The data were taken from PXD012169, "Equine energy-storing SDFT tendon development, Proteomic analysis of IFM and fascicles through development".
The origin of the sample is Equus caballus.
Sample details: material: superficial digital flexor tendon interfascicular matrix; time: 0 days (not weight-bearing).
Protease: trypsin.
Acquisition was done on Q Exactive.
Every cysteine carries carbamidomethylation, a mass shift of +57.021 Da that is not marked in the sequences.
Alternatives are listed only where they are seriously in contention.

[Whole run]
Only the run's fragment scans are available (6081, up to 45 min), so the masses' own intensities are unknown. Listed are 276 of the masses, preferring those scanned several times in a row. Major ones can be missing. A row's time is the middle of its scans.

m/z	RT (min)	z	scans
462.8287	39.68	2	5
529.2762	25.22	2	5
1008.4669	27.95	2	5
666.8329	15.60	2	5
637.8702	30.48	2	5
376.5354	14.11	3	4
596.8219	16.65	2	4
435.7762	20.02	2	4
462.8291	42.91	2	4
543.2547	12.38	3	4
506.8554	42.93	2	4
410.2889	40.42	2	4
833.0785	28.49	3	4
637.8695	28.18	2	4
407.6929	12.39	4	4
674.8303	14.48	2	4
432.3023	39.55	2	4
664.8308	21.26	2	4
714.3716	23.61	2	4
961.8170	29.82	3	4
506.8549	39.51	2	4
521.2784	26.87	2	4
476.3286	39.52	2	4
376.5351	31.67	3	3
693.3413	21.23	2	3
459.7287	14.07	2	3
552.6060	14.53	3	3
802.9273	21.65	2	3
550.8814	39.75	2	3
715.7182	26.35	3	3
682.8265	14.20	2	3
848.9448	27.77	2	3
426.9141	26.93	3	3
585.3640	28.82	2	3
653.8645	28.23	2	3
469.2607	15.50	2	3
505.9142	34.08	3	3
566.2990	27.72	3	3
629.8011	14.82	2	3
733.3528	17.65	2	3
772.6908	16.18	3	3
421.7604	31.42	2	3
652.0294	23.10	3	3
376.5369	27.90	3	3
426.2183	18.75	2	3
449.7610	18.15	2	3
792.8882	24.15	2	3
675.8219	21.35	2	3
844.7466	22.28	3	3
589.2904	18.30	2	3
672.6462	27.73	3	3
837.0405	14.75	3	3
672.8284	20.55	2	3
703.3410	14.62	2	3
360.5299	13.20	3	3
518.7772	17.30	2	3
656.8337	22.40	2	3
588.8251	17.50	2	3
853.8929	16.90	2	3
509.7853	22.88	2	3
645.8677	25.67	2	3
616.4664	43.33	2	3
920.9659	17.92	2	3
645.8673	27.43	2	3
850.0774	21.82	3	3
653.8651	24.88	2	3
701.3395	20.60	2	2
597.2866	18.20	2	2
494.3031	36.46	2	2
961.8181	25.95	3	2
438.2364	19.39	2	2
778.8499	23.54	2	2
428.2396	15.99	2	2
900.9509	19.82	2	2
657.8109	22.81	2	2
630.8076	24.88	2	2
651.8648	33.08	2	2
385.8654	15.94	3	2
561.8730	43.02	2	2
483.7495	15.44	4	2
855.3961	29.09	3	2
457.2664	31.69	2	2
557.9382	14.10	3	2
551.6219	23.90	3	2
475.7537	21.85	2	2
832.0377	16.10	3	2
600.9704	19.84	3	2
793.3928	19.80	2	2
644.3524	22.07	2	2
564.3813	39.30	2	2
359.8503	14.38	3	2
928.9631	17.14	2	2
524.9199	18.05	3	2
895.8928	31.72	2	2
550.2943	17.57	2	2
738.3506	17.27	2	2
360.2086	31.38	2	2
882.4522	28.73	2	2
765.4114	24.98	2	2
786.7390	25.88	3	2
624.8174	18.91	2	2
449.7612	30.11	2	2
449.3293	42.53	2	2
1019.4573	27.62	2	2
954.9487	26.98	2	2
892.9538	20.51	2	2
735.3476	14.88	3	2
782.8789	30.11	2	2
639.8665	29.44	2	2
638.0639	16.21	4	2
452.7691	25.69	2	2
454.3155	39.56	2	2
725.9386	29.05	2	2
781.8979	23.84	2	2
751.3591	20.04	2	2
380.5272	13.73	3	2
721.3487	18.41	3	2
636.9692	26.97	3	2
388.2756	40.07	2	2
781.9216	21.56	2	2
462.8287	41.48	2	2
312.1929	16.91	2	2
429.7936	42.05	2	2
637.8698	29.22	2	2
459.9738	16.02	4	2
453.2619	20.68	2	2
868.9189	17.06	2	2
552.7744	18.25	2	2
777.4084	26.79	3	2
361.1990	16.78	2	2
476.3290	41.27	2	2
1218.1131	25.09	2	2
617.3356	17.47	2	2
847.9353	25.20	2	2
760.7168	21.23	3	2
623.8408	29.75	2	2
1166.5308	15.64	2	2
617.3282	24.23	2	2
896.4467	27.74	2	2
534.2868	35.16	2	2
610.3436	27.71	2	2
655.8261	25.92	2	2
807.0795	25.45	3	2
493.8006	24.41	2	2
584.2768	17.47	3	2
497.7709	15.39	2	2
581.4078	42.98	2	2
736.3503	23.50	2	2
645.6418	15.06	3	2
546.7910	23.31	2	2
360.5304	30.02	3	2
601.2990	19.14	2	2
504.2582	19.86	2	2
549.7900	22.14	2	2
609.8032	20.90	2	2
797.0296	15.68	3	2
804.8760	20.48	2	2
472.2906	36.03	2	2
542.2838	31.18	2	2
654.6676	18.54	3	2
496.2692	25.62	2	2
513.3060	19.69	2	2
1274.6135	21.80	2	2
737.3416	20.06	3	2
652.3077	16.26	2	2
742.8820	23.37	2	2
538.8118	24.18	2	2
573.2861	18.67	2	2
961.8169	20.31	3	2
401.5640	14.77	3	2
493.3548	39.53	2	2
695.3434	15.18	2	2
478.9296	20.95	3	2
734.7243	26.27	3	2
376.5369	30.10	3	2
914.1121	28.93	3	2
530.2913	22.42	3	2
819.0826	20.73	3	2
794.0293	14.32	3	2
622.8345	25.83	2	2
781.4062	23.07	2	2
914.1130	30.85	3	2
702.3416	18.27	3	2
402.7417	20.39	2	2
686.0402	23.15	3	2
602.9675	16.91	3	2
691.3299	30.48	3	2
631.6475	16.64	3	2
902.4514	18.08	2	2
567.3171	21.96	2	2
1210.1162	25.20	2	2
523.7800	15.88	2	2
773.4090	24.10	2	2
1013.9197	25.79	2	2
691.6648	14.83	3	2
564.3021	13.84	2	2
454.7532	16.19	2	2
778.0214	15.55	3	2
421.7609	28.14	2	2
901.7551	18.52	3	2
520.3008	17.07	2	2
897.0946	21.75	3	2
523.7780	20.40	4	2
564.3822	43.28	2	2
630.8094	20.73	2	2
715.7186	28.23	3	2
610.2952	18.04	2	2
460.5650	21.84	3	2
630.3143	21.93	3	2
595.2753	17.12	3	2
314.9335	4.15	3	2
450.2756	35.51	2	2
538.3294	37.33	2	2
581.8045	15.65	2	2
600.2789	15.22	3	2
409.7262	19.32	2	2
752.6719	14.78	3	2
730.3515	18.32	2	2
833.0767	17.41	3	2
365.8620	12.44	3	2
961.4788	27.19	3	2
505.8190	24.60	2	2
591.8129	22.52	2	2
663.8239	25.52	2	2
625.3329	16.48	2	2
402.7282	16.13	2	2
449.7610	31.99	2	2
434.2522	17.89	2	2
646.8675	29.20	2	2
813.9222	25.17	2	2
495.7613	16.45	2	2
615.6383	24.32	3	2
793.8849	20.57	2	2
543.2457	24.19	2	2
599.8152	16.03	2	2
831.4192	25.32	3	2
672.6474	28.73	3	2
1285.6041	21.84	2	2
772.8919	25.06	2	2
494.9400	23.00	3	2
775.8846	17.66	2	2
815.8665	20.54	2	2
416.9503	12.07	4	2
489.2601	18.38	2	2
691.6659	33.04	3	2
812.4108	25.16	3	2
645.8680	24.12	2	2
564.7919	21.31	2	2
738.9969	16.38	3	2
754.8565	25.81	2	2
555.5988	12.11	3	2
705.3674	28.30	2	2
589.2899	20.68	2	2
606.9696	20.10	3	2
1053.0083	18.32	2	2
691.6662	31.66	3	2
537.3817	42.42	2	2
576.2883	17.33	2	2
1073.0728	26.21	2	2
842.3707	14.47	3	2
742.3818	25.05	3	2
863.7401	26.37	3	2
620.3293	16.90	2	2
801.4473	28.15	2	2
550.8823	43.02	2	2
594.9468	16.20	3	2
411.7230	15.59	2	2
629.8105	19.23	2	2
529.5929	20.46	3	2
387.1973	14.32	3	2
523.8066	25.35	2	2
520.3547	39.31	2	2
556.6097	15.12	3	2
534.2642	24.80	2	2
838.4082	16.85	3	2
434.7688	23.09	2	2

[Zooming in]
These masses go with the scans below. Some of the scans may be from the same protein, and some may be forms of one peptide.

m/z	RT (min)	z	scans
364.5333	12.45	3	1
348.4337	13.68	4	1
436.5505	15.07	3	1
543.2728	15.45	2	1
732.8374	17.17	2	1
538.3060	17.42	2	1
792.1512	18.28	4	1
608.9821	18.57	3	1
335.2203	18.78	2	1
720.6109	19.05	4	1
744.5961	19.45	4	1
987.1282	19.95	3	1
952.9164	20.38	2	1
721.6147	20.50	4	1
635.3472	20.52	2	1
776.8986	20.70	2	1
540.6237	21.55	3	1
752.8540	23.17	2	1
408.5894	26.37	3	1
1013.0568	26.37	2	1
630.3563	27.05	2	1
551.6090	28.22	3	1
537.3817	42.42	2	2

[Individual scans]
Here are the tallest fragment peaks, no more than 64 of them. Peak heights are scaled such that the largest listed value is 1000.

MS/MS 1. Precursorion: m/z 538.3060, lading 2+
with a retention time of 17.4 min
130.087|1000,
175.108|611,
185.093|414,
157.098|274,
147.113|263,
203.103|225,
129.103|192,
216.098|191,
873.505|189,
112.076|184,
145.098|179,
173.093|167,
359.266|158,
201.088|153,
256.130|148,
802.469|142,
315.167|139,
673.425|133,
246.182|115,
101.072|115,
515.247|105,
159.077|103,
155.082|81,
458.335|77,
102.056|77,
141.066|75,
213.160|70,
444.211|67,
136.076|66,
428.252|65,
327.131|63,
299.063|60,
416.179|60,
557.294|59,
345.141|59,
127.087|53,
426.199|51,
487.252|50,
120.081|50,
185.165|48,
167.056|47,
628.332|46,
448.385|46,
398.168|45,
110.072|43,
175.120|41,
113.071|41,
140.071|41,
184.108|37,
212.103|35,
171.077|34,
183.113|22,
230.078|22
Interpreted peaks:
130.087,y1-NH3
175.108,a2
185.093,b2-H2O
147.113,y1
203.103,b2
129.103,y1-H2O
216.098,internal-SQ
873.505,y8
145.098,internal-TA-CO
173.093,internal-TA
359.266,y3
201.088,internal-AE
256.130,b3-H2O
802.469,y7
315.167,internal-SQV
673.425,y6
246.182,y2
101.072,imm. Q
155.082,internal-TA-H2O
458.335,y4
102.056,imm. E
213.160,internal-VL
444.211,internal-ESQV
428.252,y8-H2O++
327.131,internal-ESQ-H2O
416.179,internal-AESQ
345.141,internal-ESQ
185.165,internal-VL-CO
Rank 1: TTAESQVLVK
Probability: 99%
Other contenders: nothing close
Source protein: Platelet endothelial cell adhesion molecule (PECAM, A7LKP4)

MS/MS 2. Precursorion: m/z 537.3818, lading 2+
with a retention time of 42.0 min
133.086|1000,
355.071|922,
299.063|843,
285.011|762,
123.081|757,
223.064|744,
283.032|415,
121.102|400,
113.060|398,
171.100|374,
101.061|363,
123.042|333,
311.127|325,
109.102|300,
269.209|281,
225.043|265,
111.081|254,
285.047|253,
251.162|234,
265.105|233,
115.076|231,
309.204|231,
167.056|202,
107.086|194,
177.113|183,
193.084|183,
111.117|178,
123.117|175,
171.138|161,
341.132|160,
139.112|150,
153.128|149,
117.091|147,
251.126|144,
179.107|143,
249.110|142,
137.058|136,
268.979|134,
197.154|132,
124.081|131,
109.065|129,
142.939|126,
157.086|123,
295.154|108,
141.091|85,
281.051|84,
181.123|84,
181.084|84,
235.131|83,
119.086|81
Interpreted peaks: -
Rank 1: unassigned

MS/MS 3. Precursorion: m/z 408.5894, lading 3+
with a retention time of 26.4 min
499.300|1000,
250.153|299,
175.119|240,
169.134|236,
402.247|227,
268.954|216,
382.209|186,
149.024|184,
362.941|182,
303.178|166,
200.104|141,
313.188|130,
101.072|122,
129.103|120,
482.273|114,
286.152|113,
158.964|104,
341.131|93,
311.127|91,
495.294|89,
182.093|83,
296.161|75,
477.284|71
Interpreted peaks:
499.300,y4
250.153,y4++
175.119,y1
402.247,y3
303.178,y2
200.104,b2
313.188,b3
101.072,a1
482.273,y4-NH3
286.152,y2-NH3
495.294,b5-H2O
182.093,b2-H2O
296.161,b3-NH3
Rank 1: QALLSLVPVQR
Probability: 99%
Other contenders: nothing close
Source protein: Anion exchange protein (SLC4A1, Q2Z1P9)

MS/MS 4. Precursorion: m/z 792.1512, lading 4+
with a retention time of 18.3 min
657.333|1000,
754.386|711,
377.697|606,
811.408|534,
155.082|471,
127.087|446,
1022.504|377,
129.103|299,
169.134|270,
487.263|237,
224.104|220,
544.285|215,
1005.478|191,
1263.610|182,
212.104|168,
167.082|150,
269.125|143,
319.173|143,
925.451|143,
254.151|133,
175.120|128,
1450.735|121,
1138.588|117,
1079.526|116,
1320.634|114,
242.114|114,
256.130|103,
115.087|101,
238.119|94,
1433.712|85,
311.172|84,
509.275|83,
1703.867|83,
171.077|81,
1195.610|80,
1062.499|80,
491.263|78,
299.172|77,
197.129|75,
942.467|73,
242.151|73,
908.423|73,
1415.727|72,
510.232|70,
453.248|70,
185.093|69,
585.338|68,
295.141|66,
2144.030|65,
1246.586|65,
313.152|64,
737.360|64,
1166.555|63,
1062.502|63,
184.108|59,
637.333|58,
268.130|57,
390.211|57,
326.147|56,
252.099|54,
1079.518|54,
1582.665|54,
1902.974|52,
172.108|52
Interpreted peaks:
657.333,y7
754.386,y8
377.697,y8++
811.408,y9
155.082,internal-GP
127.087,internal-GP-CO
1022.504,y11
169.134,internal-PV-CO
487.263,y5
224.104,internal-GPS-H2O
544.285,y6
1005.478,y11-NH3
1263.610,y14
212.104,internal-PN
167.082,internal-PS-H2O
269.125,internal-NGP
319.173,y3
925.451,y10
254.151,internal-GPV
175.120,y1
1450.735,b16
1138.588,b12
1079.526,y12
1320.634,y15
242.114,internal-GPS
256.130,internal-GPT
238.119,internal-GPT-H2O
1433.712,b16-NH3
311.172,internal-GPVG
509.275,internal-PVGPTG
1703.867,b19
171.077,internal-GP[+15.9949]
1195.610,b13
1062.499,y12-NH3
299.172,internal-KGP[+15.9949]
197.129,internal-PV
942.467,b10
242.151,internal-P[+15.9949]K
908.423,y10-NH3
510.232,internal-PSGPNG
453.248,internal-PVGAAG
185.093,internal-PS
585.338,b6
1246.586,y14-NH3
313.152,internal-GPTG
737.360,y8-NH3
1166.555,y13
184.108,internal-PN-CO
268.130,internal-GPP[+15.9949]
390.211,y4
326.147,internal-GPNG
1902.974,b22
Rank 1: GTKGP[+15.9949]KGENGPVGPTGPVGAAGPSGPNGPP[+15.9949]GPAGSR
Probability: 75%
Other contenders: something unlisted (25%)
Source protein: Collagen type I alpha 2 chain (COL1A2, F6RTI8), if the peptide is right

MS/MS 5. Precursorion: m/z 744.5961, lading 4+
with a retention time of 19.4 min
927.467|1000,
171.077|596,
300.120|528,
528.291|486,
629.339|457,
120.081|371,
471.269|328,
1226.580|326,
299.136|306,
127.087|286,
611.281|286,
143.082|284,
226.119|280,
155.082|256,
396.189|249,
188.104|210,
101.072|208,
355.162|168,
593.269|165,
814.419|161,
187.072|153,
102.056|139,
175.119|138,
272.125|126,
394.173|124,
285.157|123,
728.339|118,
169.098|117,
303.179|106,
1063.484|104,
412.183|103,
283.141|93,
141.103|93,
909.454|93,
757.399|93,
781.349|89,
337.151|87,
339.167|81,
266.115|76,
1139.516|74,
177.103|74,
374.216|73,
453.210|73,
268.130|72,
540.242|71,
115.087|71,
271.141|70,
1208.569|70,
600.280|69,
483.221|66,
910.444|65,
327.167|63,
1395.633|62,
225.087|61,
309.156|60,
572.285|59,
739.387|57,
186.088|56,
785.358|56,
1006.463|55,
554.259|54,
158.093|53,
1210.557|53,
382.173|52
Interpreted peaks:
927.467,y10
171.077,internal-P[+15.9949]G
300.120,internal-GEP[+15.9949]
528.291,y6
629.339,y7
120.081,imm. F
471.269,y5
1226.580,y13
299.136,internal-P[+15.9949]GQ
127.087,a2
611.281,b8
143.082,internal-P[+15.9949]G-CO
226.119,internal-PQ
155.082,b2
396.189,b5
101.072,imm. Q
355.162,internal-PAGE
593.269,b8-H2O
814.419,y9
187.072,internal-GE
102.056,imm. E
175.119,y1
169.098,internal-PA
303.179,y3
1063.484,b13
283.141,internal-GPQ
141.103,internal-PA-CO
909.454,y10-H2O
757.399,y8
781.349,b10
339.167,internal-PP[+15.9949]GA
374.216,y4
453.210,internal-P[+15.9949]GPQG
268.130,b3
540.242,b7
1208.569,y13-H2O
600.280,internal-P[+15.9949]GPQGF
483.221,b6
910.444,y10-NH3
327.167,internal-TGPA
1395.633,b16
739.387,y8-H2O
186.088,internal-QG
1006.463,b12
554.259,internal-P[+15.9949]GQTGP
158.093,y1-NH3
1210.557,b14
Rank 1: GPP[+15.9949]GASGAP[+15.9949]GPQGFQGPAGEP[+15.9949]GEP[+15.9949]GQTGPAGAR
Probability: 70%
Other contenders: something unlisted (30%)
Source protein: Collagen type I alpha 2 chain (COL1A2, F6RTI8), if the peptide is right

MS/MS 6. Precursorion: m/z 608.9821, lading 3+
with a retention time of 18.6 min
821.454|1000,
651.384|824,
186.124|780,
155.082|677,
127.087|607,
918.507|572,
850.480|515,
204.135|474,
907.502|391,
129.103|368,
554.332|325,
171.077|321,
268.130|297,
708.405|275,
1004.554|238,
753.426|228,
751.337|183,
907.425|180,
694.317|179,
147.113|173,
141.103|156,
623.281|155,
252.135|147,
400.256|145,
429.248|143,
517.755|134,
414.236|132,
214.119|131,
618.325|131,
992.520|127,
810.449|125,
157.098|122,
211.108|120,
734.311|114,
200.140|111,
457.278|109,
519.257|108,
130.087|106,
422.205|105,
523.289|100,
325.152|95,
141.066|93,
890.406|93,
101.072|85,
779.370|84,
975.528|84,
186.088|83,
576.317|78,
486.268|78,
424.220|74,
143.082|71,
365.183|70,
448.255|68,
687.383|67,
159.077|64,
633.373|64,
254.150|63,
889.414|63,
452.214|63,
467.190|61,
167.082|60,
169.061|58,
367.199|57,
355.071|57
Interpreted peaks:
821.454,y9
651.384,y7
186.124,y2-H2O
155.082,internal-GP
127.087,internal-GP-CO
918.507,y10
204.135,y2
129.103,a2
554.332,y6
171.077,internal-P[+15.9949]G
268.130,internal-GPP[+15.9949]
708.405,y8
907.425,b11
147.113,y1
252.135,internal-GPP
400.256,y4
157.098,b2
211.108,internal-PP[+15.9949]
457.278,y5
519.257,internal-PP[+15.9949]GPPG
130.087,y1-NH3
422.205,internal-P[+15.9949]GPPG
325.152,internal-GPP[+15.9949]G
890.406,b11-NH3
779.370,b9
975.528,y11
186.088,internal-NA
424.220,b5
143.082,internal-P[+15.9949]G-CO
365.183,internal-PP[+15.9949]GP
448.255,internal-PPGPV
254.150,b3
889.414,b11-H2O
452.214,internal-PP[+15.9949]GPS
367.199,b4
Rank 1: VGPP[+15.9949]GPSGNAGPP[+15.9949]GPPGPVGK
Probability: 70%
Other contenders: something unlisted (30%)
Source protein: Collagen type I alpha 1 chain (COL1A1, A0A9L0RB71), if the peptide is right

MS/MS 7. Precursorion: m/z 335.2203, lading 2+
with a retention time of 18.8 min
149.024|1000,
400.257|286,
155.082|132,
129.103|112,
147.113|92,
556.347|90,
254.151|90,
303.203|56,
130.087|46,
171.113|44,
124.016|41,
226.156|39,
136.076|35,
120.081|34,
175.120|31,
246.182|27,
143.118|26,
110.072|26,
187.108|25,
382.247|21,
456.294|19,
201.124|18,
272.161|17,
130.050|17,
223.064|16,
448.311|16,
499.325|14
Interpreted peaks:
400.257,y4
129.103,y1-H2O
147.113,y1
556.347,y6
254.151,internal-GVP
303.203,y3
130.087,y1-NH3
171.113,b2
246.182,y2
143.118,a2
382.247,y4-H2O
499.325,y5
Rank 1: IGVPGVK
Probability: 99%
Other contenders: nothing close
Source protein: AHNAK nucleoprotein (AHNAK, A0A3Q2HJF2)

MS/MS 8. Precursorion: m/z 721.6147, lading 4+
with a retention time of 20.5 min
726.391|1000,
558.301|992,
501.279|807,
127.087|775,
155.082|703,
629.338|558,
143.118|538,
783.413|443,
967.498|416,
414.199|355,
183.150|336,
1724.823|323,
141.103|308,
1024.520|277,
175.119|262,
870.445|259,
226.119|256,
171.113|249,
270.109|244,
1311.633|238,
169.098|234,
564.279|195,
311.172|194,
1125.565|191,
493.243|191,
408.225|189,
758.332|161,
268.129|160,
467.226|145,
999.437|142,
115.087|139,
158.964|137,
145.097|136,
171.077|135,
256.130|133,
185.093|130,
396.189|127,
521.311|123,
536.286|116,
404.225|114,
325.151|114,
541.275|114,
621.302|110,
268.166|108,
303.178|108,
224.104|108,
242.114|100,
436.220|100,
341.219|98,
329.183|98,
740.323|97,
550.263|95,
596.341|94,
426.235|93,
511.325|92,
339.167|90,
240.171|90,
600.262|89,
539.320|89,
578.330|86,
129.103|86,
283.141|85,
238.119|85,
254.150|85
Interpreted peaks:
726.391,y8
558.301,y6
501.279,y5
127.087,internal-GP-CO
155.082,internal-GP
629.338,y7
143.118,a2
783.413,y9
967.498,y11
414.199,internal-P[+15.9949]GDK
1724.823,y19
141.103,internal-PA-CO
1024.520,y12
175.119,y1
870.445,y10
226.119,internal-GPA
171.113,b2
1311.633,y15
169.098,internal-PA
311.172,b4-H2O
1125.565,y13
493.243,internal-PP[+15.9949]GPAG
408.225,b5-H2O
268.129,internal-GPP[+15.9949]
467.226,internal-P[+15.9949]GPAGA
171.077,internal-P[+15.9949]G
256.130,internal-TGP
185.093,internal-AP[+15.9949]
396.189,internal-P[+15.9949]GPAG
521.311,b6-H2O
404.225,y4
325.151,internal-GPP[+15.9949]G
541.275,y6-NH3
268.166,internal-GPI
303.178,y3
242.114,internal-GAP[+15.9949]
436.220,internal-PP[+15.9949]GPA
329.183,b4
596.341,b7
426.235,b5
511.325,a6
339.167,internal-P[+15.9949]GPA
600.262,internal-P[+15.9949]GDKGE
539.320,b6
578.330,b7-H2O
283.141,internal-GPAG
238.119,internal-TGP-H2O
254.150,b3-H2O
Rank 1: GLTGPIGPP[+15.9949]GPAGAP[+15.9949]GDKGETGPSGPAGPTGAR
Probability: 60%
Other contenders: something unlisted (40%)
Source protein: Collagen type I alpha 1 chain (COL1A1, A0A9L0RB71), if the peptide is right

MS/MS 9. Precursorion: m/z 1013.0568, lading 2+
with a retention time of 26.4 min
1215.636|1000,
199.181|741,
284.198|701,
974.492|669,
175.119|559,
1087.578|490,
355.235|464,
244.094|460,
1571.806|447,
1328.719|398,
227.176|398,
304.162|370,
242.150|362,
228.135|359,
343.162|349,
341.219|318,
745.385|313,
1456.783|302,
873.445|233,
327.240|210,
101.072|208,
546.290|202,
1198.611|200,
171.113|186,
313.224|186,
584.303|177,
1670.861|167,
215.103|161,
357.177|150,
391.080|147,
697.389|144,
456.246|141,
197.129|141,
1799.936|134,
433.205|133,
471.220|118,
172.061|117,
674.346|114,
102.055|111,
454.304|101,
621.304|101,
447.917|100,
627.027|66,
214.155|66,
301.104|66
Interpreted peaks:
1215.636,y10
199.181,a2
284.198,b3
974.492,y8
175.119,y1
1087.578,y9
355.235,b4
244.094,internal-DQ
1571.806,y13
1328.719,y11
227.176,b2
304.162,y2
242.150,internal-QI
228.135,internal-GAV
343.162,internal-VDQ
341.219,internal-IGAV
745.385,y6
1456.783,y12
873.445,y7
327.240,a4
101.072,imm. Q
546.290,y4
1198.611,y10-NH3
171.113,internal-IG
1670.861,y14
215.103,internal-VD
357.177,internal-DQI
697.389,b7
456.246,internal-VDQI
433.205,y3
674.346,y5
102.055,imm. E
454.304,b5
214.155,internal-QI-CO
Rank 1: IIGAVDQIQLTQAQLEER
Probability: 99%
Other contenders: nothing close
Source protein: Caveolae associated protein 1 (CAVIN1, F7CS30)

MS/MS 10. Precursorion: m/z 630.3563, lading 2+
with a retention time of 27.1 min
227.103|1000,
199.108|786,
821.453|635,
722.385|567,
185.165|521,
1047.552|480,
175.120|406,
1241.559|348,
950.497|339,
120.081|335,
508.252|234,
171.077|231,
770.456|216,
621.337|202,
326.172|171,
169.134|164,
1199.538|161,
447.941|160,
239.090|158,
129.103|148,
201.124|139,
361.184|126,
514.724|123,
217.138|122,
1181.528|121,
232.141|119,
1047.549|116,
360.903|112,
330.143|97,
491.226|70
Interpreted peaks:
227.103,internal-PE
199.108,internal-PE-CO
821.453,y7
722.385,y6
185.165,a2
175.120,y1
950.497,y8
120.081,imm. F
508.252,y4
621.337,y5
326.172,internal-VPE
201.124,internal-VT
361.184,y3
1047.549,y9
491.226,y4-NH3
Rank 1: LVPEVTLFGER
Probability: 99%
Other contenders: nothing close
Source protein: Integrin alpha-7 (ITGA7, F7BE10)

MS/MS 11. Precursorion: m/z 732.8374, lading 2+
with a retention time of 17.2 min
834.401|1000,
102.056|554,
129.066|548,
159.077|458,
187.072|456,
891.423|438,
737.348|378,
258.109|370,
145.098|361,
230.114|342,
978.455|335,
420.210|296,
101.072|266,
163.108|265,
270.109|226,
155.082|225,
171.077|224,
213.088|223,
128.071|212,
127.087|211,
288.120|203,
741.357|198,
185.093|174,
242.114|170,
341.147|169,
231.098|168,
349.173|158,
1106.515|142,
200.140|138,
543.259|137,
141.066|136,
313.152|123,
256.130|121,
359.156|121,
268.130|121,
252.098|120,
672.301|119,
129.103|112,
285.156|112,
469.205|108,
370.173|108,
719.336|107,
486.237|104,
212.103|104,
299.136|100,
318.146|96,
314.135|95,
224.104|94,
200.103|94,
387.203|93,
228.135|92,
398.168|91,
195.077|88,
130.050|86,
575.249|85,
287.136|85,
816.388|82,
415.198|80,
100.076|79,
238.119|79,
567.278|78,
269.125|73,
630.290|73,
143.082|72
Interpreted peaks: -
Rank 1: unassigned

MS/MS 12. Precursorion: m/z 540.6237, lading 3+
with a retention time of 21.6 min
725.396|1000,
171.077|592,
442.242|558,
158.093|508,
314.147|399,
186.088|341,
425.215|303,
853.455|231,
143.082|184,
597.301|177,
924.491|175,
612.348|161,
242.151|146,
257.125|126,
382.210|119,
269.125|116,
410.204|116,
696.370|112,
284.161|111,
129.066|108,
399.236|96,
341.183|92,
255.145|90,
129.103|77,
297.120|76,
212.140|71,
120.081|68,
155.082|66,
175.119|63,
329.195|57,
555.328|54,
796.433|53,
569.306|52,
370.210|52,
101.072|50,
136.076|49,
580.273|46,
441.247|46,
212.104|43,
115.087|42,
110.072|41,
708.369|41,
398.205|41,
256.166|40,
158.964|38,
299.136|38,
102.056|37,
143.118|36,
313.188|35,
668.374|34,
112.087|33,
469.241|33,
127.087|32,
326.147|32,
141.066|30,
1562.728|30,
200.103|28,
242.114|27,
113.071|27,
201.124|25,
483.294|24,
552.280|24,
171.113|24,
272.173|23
Interpreted peaks: -
Rank 1: no confident match

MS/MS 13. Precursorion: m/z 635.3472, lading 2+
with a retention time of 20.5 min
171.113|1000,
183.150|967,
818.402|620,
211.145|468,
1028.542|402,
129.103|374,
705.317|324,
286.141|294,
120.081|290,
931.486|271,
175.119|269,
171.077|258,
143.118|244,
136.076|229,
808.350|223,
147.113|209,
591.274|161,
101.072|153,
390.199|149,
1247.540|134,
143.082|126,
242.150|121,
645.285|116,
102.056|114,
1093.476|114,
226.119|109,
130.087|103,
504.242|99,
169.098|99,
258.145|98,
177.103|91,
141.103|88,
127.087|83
Interpreted peaks:
171.113,b2
183.150,internal-PL-CO
818.402,y7
211.145,internal-PL
1028.542,y9
129.103,y1-H2O
705.317,y6
931.486,y8
143.118,a2
147.113,y1
591.274,y5
390.199,y3
242.150,b3
102.056,imm. E
226.119,internal-GAP
130.087,y1-NH3
504.242,y4
169.098,internal-AP
258.145,y2-H2O
141.103,internal-AP-CO
Rank 1: LGAPLLNSNNEK
Probability: 99%
Other contenders: nothing close
Source protein: Platelet endothelial cell adhesion molecule (PECAM, A7LKP4)

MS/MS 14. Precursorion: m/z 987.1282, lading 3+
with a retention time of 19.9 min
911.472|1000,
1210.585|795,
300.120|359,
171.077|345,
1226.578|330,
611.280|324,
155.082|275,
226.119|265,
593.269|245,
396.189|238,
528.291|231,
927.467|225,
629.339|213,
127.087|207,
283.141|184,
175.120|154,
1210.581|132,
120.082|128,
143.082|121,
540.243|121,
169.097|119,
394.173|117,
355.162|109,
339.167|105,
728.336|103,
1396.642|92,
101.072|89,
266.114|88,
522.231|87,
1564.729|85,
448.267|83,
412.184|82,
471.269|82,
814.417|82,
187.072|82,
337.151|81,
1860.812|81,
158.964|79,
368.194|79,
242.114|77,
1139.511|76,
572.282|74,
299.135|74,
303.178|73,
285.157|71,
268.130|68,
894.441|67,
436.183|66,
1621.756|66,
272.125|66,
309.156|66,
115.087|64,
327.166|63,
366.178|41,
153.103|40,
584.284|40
Interpreted peaks:
911.472,y10
300.120,internal-GEP[+15.9949]
171.077,internal-P[+15.9949]G
611.280,b8
155.082,b2
226.119,internal-PQ
593.269,b8-H2O
396.189,b5
528.291,y6
629.339,y7
127.087,a2
283.141,internal-GPQ
175.120,y1
120.082,imm. F
143.082,internal-P[+15.9949]G-CO
540.243,b7
169.097,internal-PA
355.162,internal-PAGE
339.167,internal-PP[+15.9949]GA
1396.642,y15
101.072,imm. Q
522.231,b7-H2O
1564.729,y17
412.184,internal-EPGQ
471.269,y5
814.417,y9
187.072,internal-GE
368.194,a5
242.114,internal-P[+15.9949]GA
299.135,internal-GAP[+15.9949]G
303.178,y3
268.130,b3
894.441,y10-NH3
1621.756,y18
327.166,internal-TGPA
Rank 1: GPP[+15.9949]GASGAP[+15.9949]GPQGFQGPAGEP[+15.9949]GEPGQTGPAGAR
Probability: 65%
Other contenders: something unlisted (35%)
Source protein: Collagen type I alpha 2 chain (COL1A2, F6RTI8), if the peptide is right

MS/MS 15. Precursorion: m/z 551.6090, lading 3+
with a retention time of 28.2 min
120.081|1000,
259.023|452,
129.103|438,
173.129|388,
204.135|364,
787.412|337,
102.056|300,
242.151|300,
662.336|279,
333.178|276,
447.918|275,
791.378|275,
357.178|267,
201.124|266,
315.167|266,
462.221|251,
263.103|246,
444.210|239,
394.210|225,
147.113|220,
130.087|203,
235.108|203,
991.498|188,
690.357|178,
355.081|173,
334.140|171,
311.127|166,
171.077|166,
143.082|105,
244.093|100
Interpreted peaks:
120.081,imm. F
129.103,y1-H2O
173.129,internal-TV-CO
204.135,y2
102.056,imm. E
242.151,b2
333.178,y3
791.378,y7
357.178,b3
201.124,internal-TV
315.167,y3-H2O
462.221,y4
263.103,internal-DF
444.210,y4-H2O
147.113,y1
130.087,y1-NH3
235.108,internal-DF-CO
334.140,internal-DFA
244.093,internal-QD
Rank 1: LQDFASTVESLEEGK
Probability: 99%
Other contenders: nothing close
Source protein: Myosin-11 (MYH11, A0A9L0S090)

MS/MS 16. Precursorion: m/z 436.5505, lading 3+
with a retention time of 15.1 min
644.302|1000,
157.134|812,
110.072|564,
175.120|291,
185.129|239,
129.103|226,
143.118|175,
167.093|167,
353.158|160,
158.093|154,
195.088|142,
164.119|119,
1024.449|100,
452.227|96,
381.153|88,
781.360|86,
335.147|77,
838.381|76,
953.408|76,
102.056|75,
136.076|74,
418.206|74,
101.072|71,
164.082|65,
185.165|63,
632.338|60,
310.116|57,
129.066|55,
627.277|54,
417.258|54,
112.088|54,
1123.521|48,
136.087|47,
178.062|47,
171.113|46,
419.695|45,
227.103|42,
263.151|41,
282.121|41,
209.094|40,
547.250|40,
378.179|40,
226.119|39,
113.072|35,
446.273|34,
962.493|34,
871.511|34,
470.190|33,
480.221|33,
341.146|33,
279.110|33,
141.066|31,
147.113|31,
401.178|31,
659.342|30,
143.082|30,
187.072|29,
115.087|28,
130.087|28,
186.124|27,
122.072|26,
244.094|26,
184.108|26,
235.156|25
Interpreted peaks:
644.302,y5
157.134,a2
110.072,imm. H
175.120,y1
185.129,b2
143.118,internal-VA-CO
167.093,internal-GH-CO
158.093,y1-NH3
195.088,internal-GH
1024.449,y9
381.153,internal-ADGH
781.360,y6
838.381,y7
953.408,y8
102.056,imm. E
418.206,y3
310.116,internal-DGH
627.277,y5-NH3
112.088,imm. R-NH3
1123.521,y10
171.113,internal-VA
419.695,y7++
227.103,internal-PE
209.094,internal-PE-H2O
547.250,y4
470.190,internal-PENE
341.146,internal-PEN
401.178,y3-NH3
187.072,internal-AD
244.094,internal-EN
Rank 1: ALVADGHPENER
Probability: 99%
Other contenders: nothing close
Source protein: Spectrin beta chain (SPTBN1, F6UM00)

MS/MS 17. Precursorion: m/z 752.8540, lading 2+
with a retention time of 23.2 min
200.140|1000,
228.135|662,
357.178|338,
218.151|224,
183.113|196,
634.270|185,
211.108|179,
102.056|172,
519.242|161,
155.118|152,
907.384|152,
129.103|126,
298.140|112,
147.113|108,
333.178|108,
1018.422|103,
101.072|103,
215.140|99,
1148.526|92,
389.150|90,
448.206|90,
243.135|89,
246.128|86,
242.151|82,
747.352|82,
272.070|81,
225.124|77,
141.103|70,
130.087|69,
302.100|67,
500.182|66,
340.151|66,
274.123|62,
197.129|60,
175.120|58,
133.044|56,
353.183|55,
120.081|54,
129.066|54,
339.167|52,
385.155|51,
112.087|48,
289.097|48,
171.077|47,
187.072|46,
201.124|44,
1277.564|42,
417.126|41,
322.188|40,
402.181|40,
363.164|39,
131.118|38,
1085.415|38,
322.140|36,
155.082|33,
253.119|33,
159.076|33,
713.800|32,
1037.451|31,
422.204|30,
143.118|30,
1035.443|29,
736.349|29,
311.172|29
Interpreted peaks:
200.140,a2
228.135,b2
357.178,b3
218.151,y2
634.270,y6
211.108,b2-NH3
102.056,imm. E
519.242,y5
907.384,y8
129.103,y1-H2O
147.113,y1
333.178,y3
1018.422,y9-NH3
101.072,imm. Q
215.140,internal-LE-CO
1148.526,y10
389.150,internal-CLD
448.206,y4
243.135,internal-LE
246.128,internal-CL-CO
242.151,internal-LQ
747.352,y7
225.124,internal-LE-H2O
130.087,y1-NH3
302.100,internal-DAD
340.151,b3-NH3
274.123,internal-CL
133.044,imm. C(cam)
339.167,b3-H2O
289.097,internal-QC
187.072,internal-DA
201.124,y2-NH3
1277.564,y11
417.126,internal-DADD
402.181,internal-LQC
159.076,internal-DA-CO
1035.443,y9
Rank 1: NLELQCLDADDAK
Probability: 99%
Other contenders: nothing close
Source protein: Anion exchange protein (SLC4A1, Q2Z1P9)

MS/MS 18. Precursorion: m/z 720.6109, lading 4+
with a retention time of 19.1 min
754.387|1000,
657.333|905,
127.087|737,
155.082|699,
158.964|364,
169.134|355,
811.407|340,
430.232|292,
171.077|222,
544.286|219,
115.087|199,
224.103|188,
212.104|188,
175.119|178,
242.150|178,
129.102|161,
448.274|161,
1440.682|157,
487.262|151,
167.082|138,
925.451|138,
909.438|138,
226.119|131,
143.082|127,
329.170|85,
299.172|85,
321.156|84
Interpreted peaks:
754.387,y8
657.333,y7
127.087,internal-GP-CO
155.082,internal-GP
811.407,y9
171.077,b2
544.286,y6
212.104,internal-PN
175.119,y1
242.150,internal-P[+15.9949]K
487.262,y5
925.451,y10
909.438,b10
226.119,internal-AGP
143.082,a2
329.170,y7++
299.172,b3
Rank 1: GP[+15.9949]KGENGPVGPTGPVGAAGPSGPNGPP[+15.9949]GPAGSR
Probability: 30%
Other contenders: GPKGENGP[+15.9949]VGPTGPVGAAGPSGPNGPP[+15.9949]GPAGSR (5%); something unlisted (65%)
Localization is not certain.
Source protein: Collagen type I alpha 2 chain (COL1A2, F6RTI8), if the peptide is right

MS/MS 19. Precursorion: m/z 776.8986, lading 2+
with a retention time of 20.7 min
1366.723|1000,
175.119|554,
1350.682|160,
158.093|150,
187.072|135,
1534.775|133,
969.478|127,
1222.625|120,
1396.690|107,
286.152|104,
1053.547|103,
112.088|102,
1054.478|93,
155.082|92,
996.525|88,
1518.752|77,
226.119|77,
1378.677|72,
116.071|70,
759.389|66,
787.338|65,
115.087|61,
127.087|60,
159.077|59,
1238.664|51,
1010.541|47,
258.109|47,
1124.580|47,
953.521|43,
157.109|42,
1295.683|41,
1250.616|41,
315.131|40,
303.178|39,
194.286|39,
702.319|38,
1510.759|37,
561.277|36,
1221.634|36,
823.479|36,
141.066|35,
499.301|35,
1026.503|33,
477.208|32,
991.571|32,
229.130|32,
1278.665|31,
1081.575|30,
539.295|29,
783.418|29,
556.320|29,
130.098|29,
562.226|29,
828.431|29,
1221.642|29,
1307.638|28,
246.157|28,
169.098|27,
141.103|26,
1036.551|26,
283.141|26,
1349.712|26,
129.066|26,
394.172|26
Interpreted peaks:
175.119,y1
1350.682,a18
158.093,y1-NH3
1222.625,a16
286.152,y3-NH3
112.088,imm. R-NH3
1378.677,b18
115.087,a2
157.109,y1-H2O
1250.616,b16
303.178,y3
229.130,y2-NH3
1307.638,b17
246.157,y2
Rank 1: AARAAAGGAASPGPSGGAR
Probability: 50%
Other contenders: RAEGLYLFENGQR (25%); something unlisted (25%)
Another sequence also explains some of the peaks.

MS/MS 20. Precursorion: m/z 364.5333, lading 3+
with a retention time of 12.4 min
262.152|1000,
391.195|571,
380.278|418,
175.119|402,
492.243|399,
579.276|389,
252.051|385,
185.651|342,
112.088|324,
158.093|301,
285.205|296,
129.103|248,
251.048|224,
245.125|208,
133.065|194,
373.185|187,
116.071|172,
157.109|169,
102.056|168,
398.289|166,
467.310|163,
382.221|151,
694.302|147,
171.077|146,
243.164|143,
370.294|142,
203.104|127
Interpreted peaks:
262.152,y2
391.195,y3
380.278,b3-H2O
175.119,y1
492.243,y4
579.276,y5
112.088,imm. R-NH3
158.093,y1-NH3
285.205,b2
245.125,y2-NH3
373.185,y3-H2O
157.109,y1-H2O
102.056,imm. E
398.289,b3
694.302,y6
370.294,a3
Rank 1: RKLDSTESR
Probability: 99%
Other contenders: nothing close
Source protein: Prelamin-A/C (LMNA, A0A9L0R6R8)

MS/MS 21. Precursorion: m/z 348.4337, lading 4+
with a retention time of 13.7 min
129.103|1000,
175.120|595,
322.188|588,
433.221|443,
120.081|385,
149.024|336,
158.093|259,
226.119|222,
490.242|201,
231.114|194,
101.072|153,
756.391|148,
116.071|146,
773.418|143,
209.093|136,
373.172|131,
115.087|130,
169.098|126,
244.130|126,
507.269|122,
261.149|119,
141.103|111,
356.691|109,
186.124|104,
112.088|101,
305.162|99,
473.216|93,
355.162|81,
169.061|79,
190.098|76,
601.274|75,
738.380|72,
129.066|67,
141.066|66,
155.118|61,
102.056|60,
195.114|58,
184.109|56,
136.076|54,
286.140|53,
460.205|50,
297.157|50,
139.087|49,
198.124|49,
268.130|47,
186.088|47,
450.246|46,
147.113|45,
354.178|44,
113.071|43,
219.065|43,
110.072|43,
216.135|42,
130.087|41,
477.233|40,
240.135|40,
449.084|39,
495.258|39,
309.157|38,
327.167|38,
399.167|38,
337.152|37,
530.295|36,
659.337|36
Interpreted peaks:
175.120,y1
322.188,y2
433.221,y3-NH3
120.081,imm. F
158.093,y1-NH3
226.119,b2-H2O
490.242,y4-NH3
101.072,imm. Q
756.391,b7
373.172,b3
169.098,internal-PA
244.130,b2
507.269,y4
141.103,internal-PA-CO
112.088,imm. R-NH3
305.162,y2-NH3
355.162,b3-H2O
738.380,b7-H2O
102.056,imm. E
286.140,b5-NH3++
460.205,b4
297.157,internal-PAQ
186.088,internal-QG
450.246,y3
354.178,internal-PAQG
216.135,a2
Rank 1: DKESKPAQGQFR
Probability: 99%
Other contenders: nothing close
Source protein: Collagen alpha-1(XIV) chain (COL14A1, A0A9L0RD15)

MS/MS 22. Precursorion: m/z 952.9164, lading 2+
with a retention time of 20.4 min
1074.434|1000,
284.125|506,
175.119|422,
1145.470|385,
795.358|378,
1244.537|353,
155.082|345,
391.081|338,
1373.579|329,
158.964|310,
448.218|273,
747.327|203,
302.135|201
Interpreted peaks:
1074.434,y10
284.125,b3-H2O
175.119,y1
1145.470,y11
1244.537,y12
155.082,b2-H2O
1373.579,y13
747.327,y7
302.135,b3
Rank 1: ATEMVEVAPDDEEGGAER
Probability: 90%
Other contenders: nothing close
Source protein: Caveolae associated protein 1 (CAVIN1, F7CS30)

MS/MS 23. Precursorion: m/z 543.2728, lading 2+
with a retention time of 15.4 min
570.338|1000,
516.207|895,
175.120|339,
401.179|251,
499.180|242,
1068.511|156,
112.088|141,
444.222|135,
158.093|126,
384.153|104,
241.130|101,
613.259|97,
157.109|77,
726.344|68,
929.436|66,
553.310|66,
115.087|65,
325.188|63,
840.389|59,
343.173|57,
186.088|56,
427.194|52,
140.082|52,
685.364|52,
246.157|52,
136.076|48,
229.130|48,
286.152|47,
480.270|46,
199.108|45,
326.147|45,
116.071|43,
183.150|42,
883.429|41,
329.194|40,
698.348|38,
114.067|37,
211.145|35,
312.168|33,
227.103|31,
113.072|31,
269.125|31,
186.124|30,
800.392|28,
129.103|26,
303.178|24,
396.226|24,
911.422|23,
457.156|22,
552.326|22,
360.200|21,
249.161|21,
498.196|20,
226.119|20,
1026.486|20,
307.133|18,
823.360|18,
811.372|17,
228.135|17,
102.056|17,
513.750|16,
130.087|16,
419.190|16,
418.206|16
Interpreted peaks:
570.338,y5
516.207,b4
175.120,y1
401.179,b3
499.180,b4-NH3
112.088,imm. R-NH3
158.093,y1-NH3
384.153,b3-NH3
613.259,b5
157.109,y1-H2O
726.344,b6
929.436,y8
553.310,y5-NH3
325.188,internal-PLN
840.389,b7
186.088,internal-NA
685.364,y6
246.157,y2
229.130,y2-NH3
286.152,b2
183.150,internal-PL-CO
883.429,a8
698.348,a6
211.145,internal-PL
269.125,b2-NH3
800.392,y7
396.226,internal-PLNA
911.422,b8
457.156,internal-EDDP
360.200,y3
498.196,b4-H2O
307.133,b5++
823.360,b7-NH3
228.135,internal-LN
102.056,imm. E
Rank 1: REDDPLNAR
Probability: 99%
Other contenders: nothing close
Source protein: Collagen alpha-2(VI) chain (COL6A2, A0A9L0T114)

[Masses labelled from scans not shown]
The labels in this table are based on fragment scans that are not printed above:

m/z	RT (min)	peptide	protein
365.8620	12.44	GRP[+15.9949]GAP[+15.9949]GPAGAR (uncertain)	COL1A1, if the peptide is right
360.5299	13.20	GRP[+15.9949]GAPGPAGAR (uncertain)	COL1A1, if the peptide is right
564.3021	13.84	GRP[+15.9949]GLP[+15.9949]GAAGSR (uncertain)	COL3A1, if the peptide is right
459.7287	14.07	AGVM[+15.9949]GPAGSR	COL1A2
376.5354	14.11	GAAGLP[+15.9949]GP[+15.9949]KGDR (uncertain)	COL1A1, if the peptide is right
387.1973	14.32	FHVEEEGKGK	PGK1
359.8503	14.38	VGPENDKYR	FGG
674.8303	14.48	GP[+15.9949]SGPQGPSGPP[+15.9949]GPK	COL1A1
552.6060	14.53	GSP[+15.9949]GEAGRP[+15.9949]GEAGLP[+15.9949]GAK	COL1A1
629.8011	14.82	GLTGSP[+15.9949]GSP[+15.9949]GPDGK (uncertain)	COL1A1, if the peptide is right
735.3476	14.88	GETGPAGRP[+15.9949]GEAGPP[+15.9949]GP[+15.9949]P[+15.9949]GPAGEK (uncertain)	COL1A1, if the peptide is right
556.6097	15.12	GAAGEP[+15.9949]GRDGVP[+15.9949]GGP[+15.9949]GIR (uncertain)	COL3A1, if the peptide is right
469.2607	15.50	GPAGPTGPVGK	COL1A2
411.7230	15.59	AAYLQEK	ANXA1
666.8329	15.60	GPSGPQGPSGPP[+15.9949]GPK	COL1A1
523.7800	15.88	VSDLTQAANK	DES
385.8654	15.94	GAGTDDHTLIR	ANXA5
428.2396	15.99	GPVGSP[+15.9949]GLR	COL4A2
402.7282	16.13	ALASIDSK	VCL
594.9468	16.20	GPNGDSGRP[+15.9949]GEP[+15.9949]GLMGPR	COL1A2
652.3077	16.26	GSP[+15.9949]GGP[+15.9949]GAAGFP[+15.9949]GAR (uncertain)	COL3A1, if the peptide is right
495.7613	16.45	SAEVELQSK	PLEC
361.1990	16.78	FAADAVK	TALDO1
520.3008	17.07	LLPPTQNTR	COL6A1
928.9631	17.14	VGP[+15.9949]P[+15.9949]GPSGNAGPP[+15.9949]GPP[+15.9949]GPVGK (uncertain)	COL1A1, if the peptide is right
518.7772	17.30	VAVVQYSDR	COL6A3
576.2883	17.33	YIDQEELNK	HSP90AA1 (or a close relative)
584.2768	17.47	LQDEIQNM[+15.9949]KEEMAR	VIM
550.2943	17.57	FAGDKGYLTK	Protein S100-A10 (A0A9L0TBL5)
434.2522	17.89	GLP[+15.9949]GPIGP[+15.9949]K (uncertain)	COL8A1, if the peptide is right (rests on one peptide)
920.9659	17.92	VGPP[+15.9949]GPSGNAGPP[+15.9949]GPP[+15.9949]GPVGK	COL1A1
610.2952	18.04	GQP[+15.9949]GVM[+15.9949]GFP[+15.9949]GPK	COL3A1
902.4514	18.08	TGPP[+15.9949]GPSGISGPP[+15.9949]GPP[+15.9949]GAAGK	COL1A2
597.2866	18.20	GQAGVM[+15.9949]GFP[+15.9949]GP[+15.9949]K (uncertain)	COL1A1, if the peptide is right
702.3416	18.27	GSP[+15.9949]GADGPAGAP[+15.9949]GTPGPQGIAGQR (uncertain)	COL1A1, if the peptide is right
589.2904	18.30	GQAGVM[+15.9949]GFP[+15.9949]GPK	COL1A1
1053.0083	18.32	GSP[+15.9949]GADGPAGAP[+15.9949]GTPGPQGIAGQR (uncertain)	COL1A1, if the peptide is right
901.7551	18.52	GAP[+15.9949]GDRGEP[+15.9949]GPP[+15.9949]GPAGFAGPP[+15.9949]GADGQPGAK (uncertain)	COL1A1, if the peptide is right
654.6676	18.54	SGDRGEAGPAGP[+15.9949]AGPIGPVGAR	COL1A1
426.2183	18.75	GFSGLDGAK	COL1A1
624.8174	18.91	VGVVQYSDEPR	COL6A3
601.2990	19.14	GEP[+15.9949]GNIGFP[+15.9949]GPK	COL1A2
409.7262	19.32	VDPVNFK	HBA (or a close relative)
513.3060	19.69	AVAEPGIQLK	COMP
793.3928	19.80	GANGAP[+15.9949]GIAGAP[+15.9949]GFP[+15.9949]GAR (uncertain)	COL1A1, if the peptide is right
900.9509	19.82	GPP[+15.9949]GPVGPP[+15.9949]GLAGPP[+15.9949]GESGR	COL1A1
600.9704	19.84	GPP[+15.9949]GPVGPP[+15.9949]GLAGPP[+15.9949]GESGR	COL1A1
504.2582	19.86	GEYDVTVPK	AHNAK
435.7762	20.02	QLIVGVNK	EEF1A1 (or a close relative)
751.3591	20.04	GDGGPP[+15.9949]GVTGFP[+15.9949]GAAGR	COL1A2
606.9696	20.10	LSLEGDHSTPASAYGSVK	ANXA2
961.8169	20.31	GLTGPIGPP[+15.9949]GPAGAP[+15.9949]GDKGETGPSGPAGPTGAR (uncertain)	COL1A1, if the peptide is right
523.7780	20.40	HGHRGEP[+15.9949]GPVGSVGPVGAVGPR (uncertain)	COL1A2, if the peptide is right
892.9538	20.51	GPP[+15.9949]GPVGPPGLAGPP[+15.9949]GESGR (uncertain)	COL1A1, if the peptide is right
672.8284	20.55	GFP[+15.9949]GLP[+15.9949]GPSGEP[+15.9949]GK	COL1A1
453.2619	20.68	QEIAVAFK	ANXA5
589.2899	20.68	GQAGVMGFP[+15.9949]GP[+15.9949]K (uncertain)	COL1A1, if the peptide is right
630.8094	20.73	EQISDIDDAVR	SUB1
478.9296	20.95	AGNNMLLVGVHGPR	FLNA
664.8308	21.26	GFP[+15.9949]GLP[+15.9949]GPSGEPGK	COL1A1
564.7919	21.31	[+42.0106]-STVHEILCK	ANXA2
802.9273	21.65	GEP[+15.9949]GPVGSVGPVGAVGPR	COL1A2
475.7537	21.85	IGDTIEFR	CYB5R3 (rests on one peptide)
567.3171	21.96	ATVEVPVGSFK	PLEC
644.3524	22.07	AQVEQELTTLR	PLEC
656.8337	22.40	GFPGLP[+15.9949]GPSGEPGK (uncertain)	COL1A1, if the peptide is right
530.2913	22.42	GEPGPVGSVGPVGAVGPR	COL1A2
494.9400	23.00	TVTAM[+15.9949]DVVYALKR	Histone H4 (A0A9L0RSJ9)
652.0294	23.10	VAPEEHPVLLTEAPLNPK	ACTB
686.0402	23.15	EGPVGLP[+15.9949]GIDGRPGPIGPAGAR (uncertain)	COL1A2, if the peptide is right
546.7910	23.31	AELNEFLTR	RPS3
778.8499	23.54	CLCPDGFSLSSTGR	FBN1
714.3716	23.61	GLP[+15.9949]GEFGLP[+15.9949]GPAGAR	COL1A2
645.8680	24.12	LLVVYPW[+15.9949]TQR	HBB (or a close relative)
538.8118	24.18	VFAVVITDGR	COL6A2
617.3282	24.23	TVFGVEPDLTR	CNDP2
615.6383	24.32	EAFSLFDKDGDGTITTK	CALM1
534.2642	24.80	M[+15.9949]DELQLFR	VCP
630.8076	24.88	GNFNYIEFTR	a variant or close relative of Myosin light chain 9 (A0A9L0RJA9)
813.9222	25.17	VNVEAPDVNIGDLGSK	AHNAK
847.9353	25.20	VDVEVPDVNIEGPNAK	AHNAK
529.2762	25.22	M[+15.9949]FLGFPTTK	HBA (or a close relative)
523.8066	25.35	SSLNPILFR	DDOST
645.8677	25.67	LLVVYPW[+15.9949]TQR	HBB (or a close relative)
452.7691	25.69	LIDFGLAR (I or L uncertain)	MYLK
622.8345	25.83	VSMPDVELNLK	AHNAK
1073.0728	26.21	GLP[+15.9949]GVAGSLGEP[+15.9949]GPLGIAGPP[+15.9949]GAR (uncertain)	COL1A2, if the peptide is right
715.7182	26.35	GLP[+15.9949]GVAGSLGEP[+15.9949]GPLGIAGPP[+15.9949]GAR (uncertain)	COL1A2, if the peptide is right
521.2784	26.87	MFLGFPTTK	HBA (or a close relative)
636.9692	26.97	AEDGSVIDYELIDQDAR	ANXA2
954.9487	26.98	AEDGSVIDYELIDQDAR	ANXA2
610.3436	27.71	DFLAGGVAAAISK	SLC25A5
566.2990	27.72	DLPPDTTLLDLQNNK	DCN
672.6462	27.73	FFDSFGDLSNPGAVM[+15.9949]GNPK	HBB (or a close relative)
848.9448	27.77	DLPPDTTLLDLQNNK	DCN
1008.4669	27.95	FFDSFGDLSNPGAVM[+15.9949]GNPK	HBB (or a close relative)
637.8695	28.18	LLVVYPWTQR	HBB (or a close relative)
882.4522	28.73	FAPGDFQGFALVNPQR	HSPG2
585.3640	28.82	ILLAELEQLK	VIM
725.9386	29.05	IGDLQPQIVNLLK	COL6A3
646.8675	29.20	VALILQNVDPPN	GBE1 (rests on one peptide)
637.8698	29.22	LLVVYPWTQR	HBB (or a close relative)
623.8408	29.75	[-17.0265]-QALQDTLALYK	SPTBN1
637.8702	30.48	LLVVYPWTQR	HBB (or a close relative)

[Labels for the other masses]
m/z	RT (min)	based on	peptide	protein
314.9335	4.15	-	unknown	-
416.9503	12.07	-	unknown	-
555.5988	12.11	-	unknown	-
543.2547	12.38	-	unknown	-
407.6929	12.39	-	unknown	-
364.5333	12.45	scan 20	RKLDSTESR	LMNA
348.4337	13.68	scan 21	DKESKPAQGQFR	COL14A1
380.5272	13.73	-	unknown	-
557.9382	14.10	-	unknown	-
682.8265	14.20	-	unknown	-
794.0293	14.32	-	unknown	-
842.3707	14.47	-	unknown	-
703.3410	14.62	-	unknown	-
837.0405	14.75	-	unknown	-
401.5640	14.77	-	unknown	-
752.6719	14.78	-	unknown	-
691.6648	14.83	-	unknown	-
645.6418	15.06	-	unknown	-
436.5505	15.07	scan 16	ALVADGHPENER	SPTBN1
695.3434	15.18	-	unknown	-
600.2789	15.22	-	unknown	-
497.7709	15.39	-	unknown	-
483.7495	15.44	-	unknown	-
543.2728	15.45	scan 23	REDDPLNAR	COL6A2
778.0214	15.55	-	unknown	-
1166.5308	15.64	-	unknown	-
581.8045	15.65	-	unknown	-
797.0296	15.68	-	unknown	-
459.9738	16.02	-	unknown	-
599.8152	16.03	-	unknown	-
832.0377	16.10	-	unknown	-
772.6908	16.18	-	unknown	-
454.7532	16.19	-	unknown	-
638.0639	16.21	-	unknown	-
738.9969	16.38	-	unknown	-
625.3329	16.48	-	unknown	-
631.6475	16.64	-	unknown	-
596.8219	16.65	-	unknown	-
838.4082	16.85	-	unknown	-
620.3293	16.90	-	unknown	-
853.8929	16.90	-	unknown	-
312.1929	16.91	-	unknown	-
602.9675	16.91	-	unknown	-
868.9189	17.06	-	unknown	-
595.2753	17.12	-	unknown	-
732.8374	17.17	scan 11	unknown	-
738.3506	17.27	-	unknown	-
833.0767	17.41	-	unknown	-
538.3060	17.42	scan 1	TTAESQVLVK	PECAM
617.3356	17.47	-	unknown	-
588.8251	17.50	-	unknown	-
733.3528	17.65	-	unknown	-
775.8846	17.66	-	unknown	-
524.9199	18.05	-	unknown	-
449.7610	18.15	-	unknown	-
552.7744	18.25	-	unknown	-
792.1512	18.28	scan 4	GTKGP[+15.9949]KGENGPVGPTGPVGAAGPSGPNGPP[+15.9949]GPAGSR (uncertain)	COL1A2, if the peptide is right
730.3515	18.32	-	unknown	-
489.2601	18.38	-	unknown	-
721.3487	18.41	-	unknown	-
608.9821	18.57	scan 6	VGPP[+15.9949]GPSGNAGPP[+15.9949]GPPGPVGK (uncertain)	COL1A1, if the peptide is right
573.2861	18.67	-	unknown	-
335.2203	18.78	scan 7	IGVPGVK	AHNAK
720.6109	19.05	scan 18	GP[+15.9949]KGENGPVGPTGPVGAAGPSGPNGPP[+15.9949]GPAGSR (only a guess)	COL1A2, if the peptide is right
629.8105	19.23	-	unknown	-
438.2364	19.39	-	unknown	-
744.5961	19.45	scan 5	GPP[+15.9949]GASGAP[+15.9949]GPQGFQGPAGEP[+15.9949]GEP[+15.9949]GQTGPAGAR (uncertain)	COL1A2, if the peptide is right
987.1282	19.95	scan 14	GPP[+15.9949]GASGAP[+15.9949]GPQGFQGPAGEP[+15.9949]GEPGQTGPAGAR (uncertain)	COL1A2, if the peptide is right
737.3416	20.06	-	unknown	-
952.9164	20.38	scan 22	ATEMVEVAPDDEEGGAER	CAVIN1
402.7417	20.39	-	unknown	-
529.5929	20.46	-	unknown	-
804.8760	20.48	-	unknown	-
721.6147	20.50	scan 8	GLTGPIGPP[+15.9949]GPAGAP[+15.9949]GDKGETGPSGPAGPTGAR (uncertain)	COL1A1, if the peptide is right
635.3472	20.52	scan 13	LGAPLLNSNNEK	PECAM
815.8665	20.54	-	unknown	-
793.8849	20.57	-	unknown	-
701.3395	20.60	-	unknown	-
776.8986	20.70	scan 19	AARAAAGGAASPGPSGGAR (uncertain)	-
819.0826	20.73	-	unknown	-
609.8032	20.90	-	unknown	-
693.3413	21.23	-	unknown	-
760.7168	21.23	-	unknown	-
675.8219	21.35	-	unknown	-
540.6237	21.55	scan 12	unknown	-
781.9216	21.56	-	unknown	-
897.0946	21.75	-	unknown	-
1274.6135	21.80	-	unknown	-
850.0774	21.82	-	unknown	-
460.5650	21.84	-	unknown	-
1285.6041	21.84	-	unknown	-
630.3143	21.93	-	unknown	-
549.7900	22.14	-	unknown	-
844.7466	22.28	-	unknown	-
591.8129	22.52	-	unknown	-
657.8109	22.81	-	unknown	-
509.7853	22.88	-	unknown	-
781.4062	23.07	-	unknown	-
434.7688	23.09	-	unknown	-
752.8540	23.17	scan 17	NLELQCLDADDAK	SLC4A1
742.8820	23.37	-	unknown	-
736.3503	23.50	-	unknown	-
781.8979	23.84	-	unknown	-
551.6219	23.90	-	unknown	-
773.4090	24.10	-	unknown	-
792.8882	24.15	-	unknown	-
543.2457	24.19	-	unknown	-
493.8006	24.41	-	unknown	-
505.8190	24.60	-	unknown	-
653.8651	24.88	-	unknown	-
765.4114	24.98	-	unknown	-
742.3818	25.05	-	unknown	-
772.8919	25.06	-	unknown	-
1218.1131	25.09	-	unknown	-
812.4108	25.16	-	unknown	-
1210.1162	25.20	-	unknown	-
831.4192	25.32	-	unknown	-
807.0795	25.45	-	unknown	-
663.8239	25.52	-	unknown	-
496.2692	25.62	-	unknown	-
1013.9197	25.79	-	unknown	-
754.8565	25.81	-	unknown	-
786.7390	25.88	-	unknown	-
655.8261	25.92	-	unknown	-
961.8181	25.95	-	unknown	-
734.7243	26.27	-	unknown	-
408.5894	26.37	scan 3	QALLSLVPVQR	SLC4A1
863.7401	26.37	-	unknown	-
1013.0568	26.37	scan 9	IIGAVDQIQLTQAQLEER	CAVIN1
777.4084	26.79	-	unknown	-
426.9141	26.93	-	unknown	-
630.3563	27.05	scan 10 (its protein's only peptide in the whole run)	LVPEVTLFGER	ITGA7 (rests on one peptide)
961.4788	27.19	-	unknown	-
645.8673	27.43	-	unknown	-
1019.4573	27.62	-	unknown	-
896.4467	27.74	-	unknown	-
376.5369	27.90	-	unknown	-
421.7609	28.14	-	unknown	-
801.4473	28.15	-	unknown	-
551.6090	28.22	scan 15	LQDFASTVESLEEGK	MYH11
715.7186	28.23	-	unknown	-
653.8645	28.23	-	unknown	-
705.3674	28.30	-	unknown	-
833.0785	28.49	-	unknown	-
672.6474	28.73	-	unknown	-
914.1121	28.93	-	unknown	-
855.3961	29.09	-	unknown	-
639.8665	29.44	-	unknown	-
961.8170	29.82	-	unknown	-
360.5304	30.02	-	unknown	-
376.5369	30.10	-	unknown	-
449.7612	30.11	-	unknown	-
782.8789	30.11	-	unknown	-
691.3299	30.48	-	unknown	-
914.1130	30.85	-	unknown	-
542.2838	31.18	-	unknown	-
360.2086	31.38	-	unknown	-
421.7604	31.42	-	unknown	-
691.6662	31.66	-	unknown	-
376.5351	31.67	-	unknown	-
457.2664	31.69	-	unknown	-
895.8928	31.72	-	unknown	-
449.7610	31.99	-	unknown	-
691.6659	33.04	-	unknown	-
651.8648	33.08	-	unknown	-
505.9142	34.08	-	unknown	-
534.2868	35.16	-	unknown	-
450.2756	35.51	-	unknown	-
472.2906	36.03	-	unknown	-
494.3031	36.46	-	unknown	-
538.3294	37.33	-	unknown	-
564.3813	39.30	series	likely a PEG-type polymer or detergent, in a series with steps of C2H4O	-
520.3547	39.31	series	likely a PEG-type polymer or detergent, in a series with steps of C2H4O	-
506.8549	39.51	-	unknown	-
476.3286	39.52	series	likely a PEG-type polymer or detergent, in a series with steps of C2H4O	-
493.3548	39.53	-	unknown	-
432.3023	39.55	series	likely a PEG-type polymer or detergent, in a series with steps of C2H4O	-
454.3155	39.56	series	likely a PEG-type polymer or detergent, in a series with steps of C2H4O	-
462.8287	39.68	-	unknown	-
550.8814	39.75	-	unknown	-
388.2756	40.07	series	likely a PEG-type polymer or detergent, in a series with steps of C2H4O	-
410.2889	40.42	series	likely a PEG-type polymer or detergent, in a series with steps of C2H4O	-
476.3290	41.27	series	likely a PEG-type polymer or detergent, in a series with steps of C2H4O	-
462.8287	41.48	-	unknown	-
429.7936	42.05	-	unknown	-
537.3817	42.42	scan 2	unknown	-
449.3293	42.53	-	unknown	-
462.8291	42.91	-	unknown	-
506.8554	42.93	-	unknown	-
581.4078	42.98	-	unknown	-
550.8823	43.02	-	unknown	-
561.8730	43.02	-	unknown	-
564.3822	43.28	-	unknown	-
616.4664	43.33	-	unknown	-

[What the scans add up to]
- Scans 1 and 13: 2 peptides of Platelet endothelial cell adhesion molecule (PECAM, A7LKP4). These scans cover residues 119-128 and 639-650 of its 738 residues.
- Scans 3 and 17: 2 peptides of Anion exchange protein (SLC4A1, Q2Z1P9). These scans cover residues 347-357 and 903-915 of its 934 residues.
- Scans 9 and 22: 2 peptides of Caveolae associated protein 1 (CAVIN1, F7CS30). These scans cover residues 92-109 and 369-386 of its 421 residues.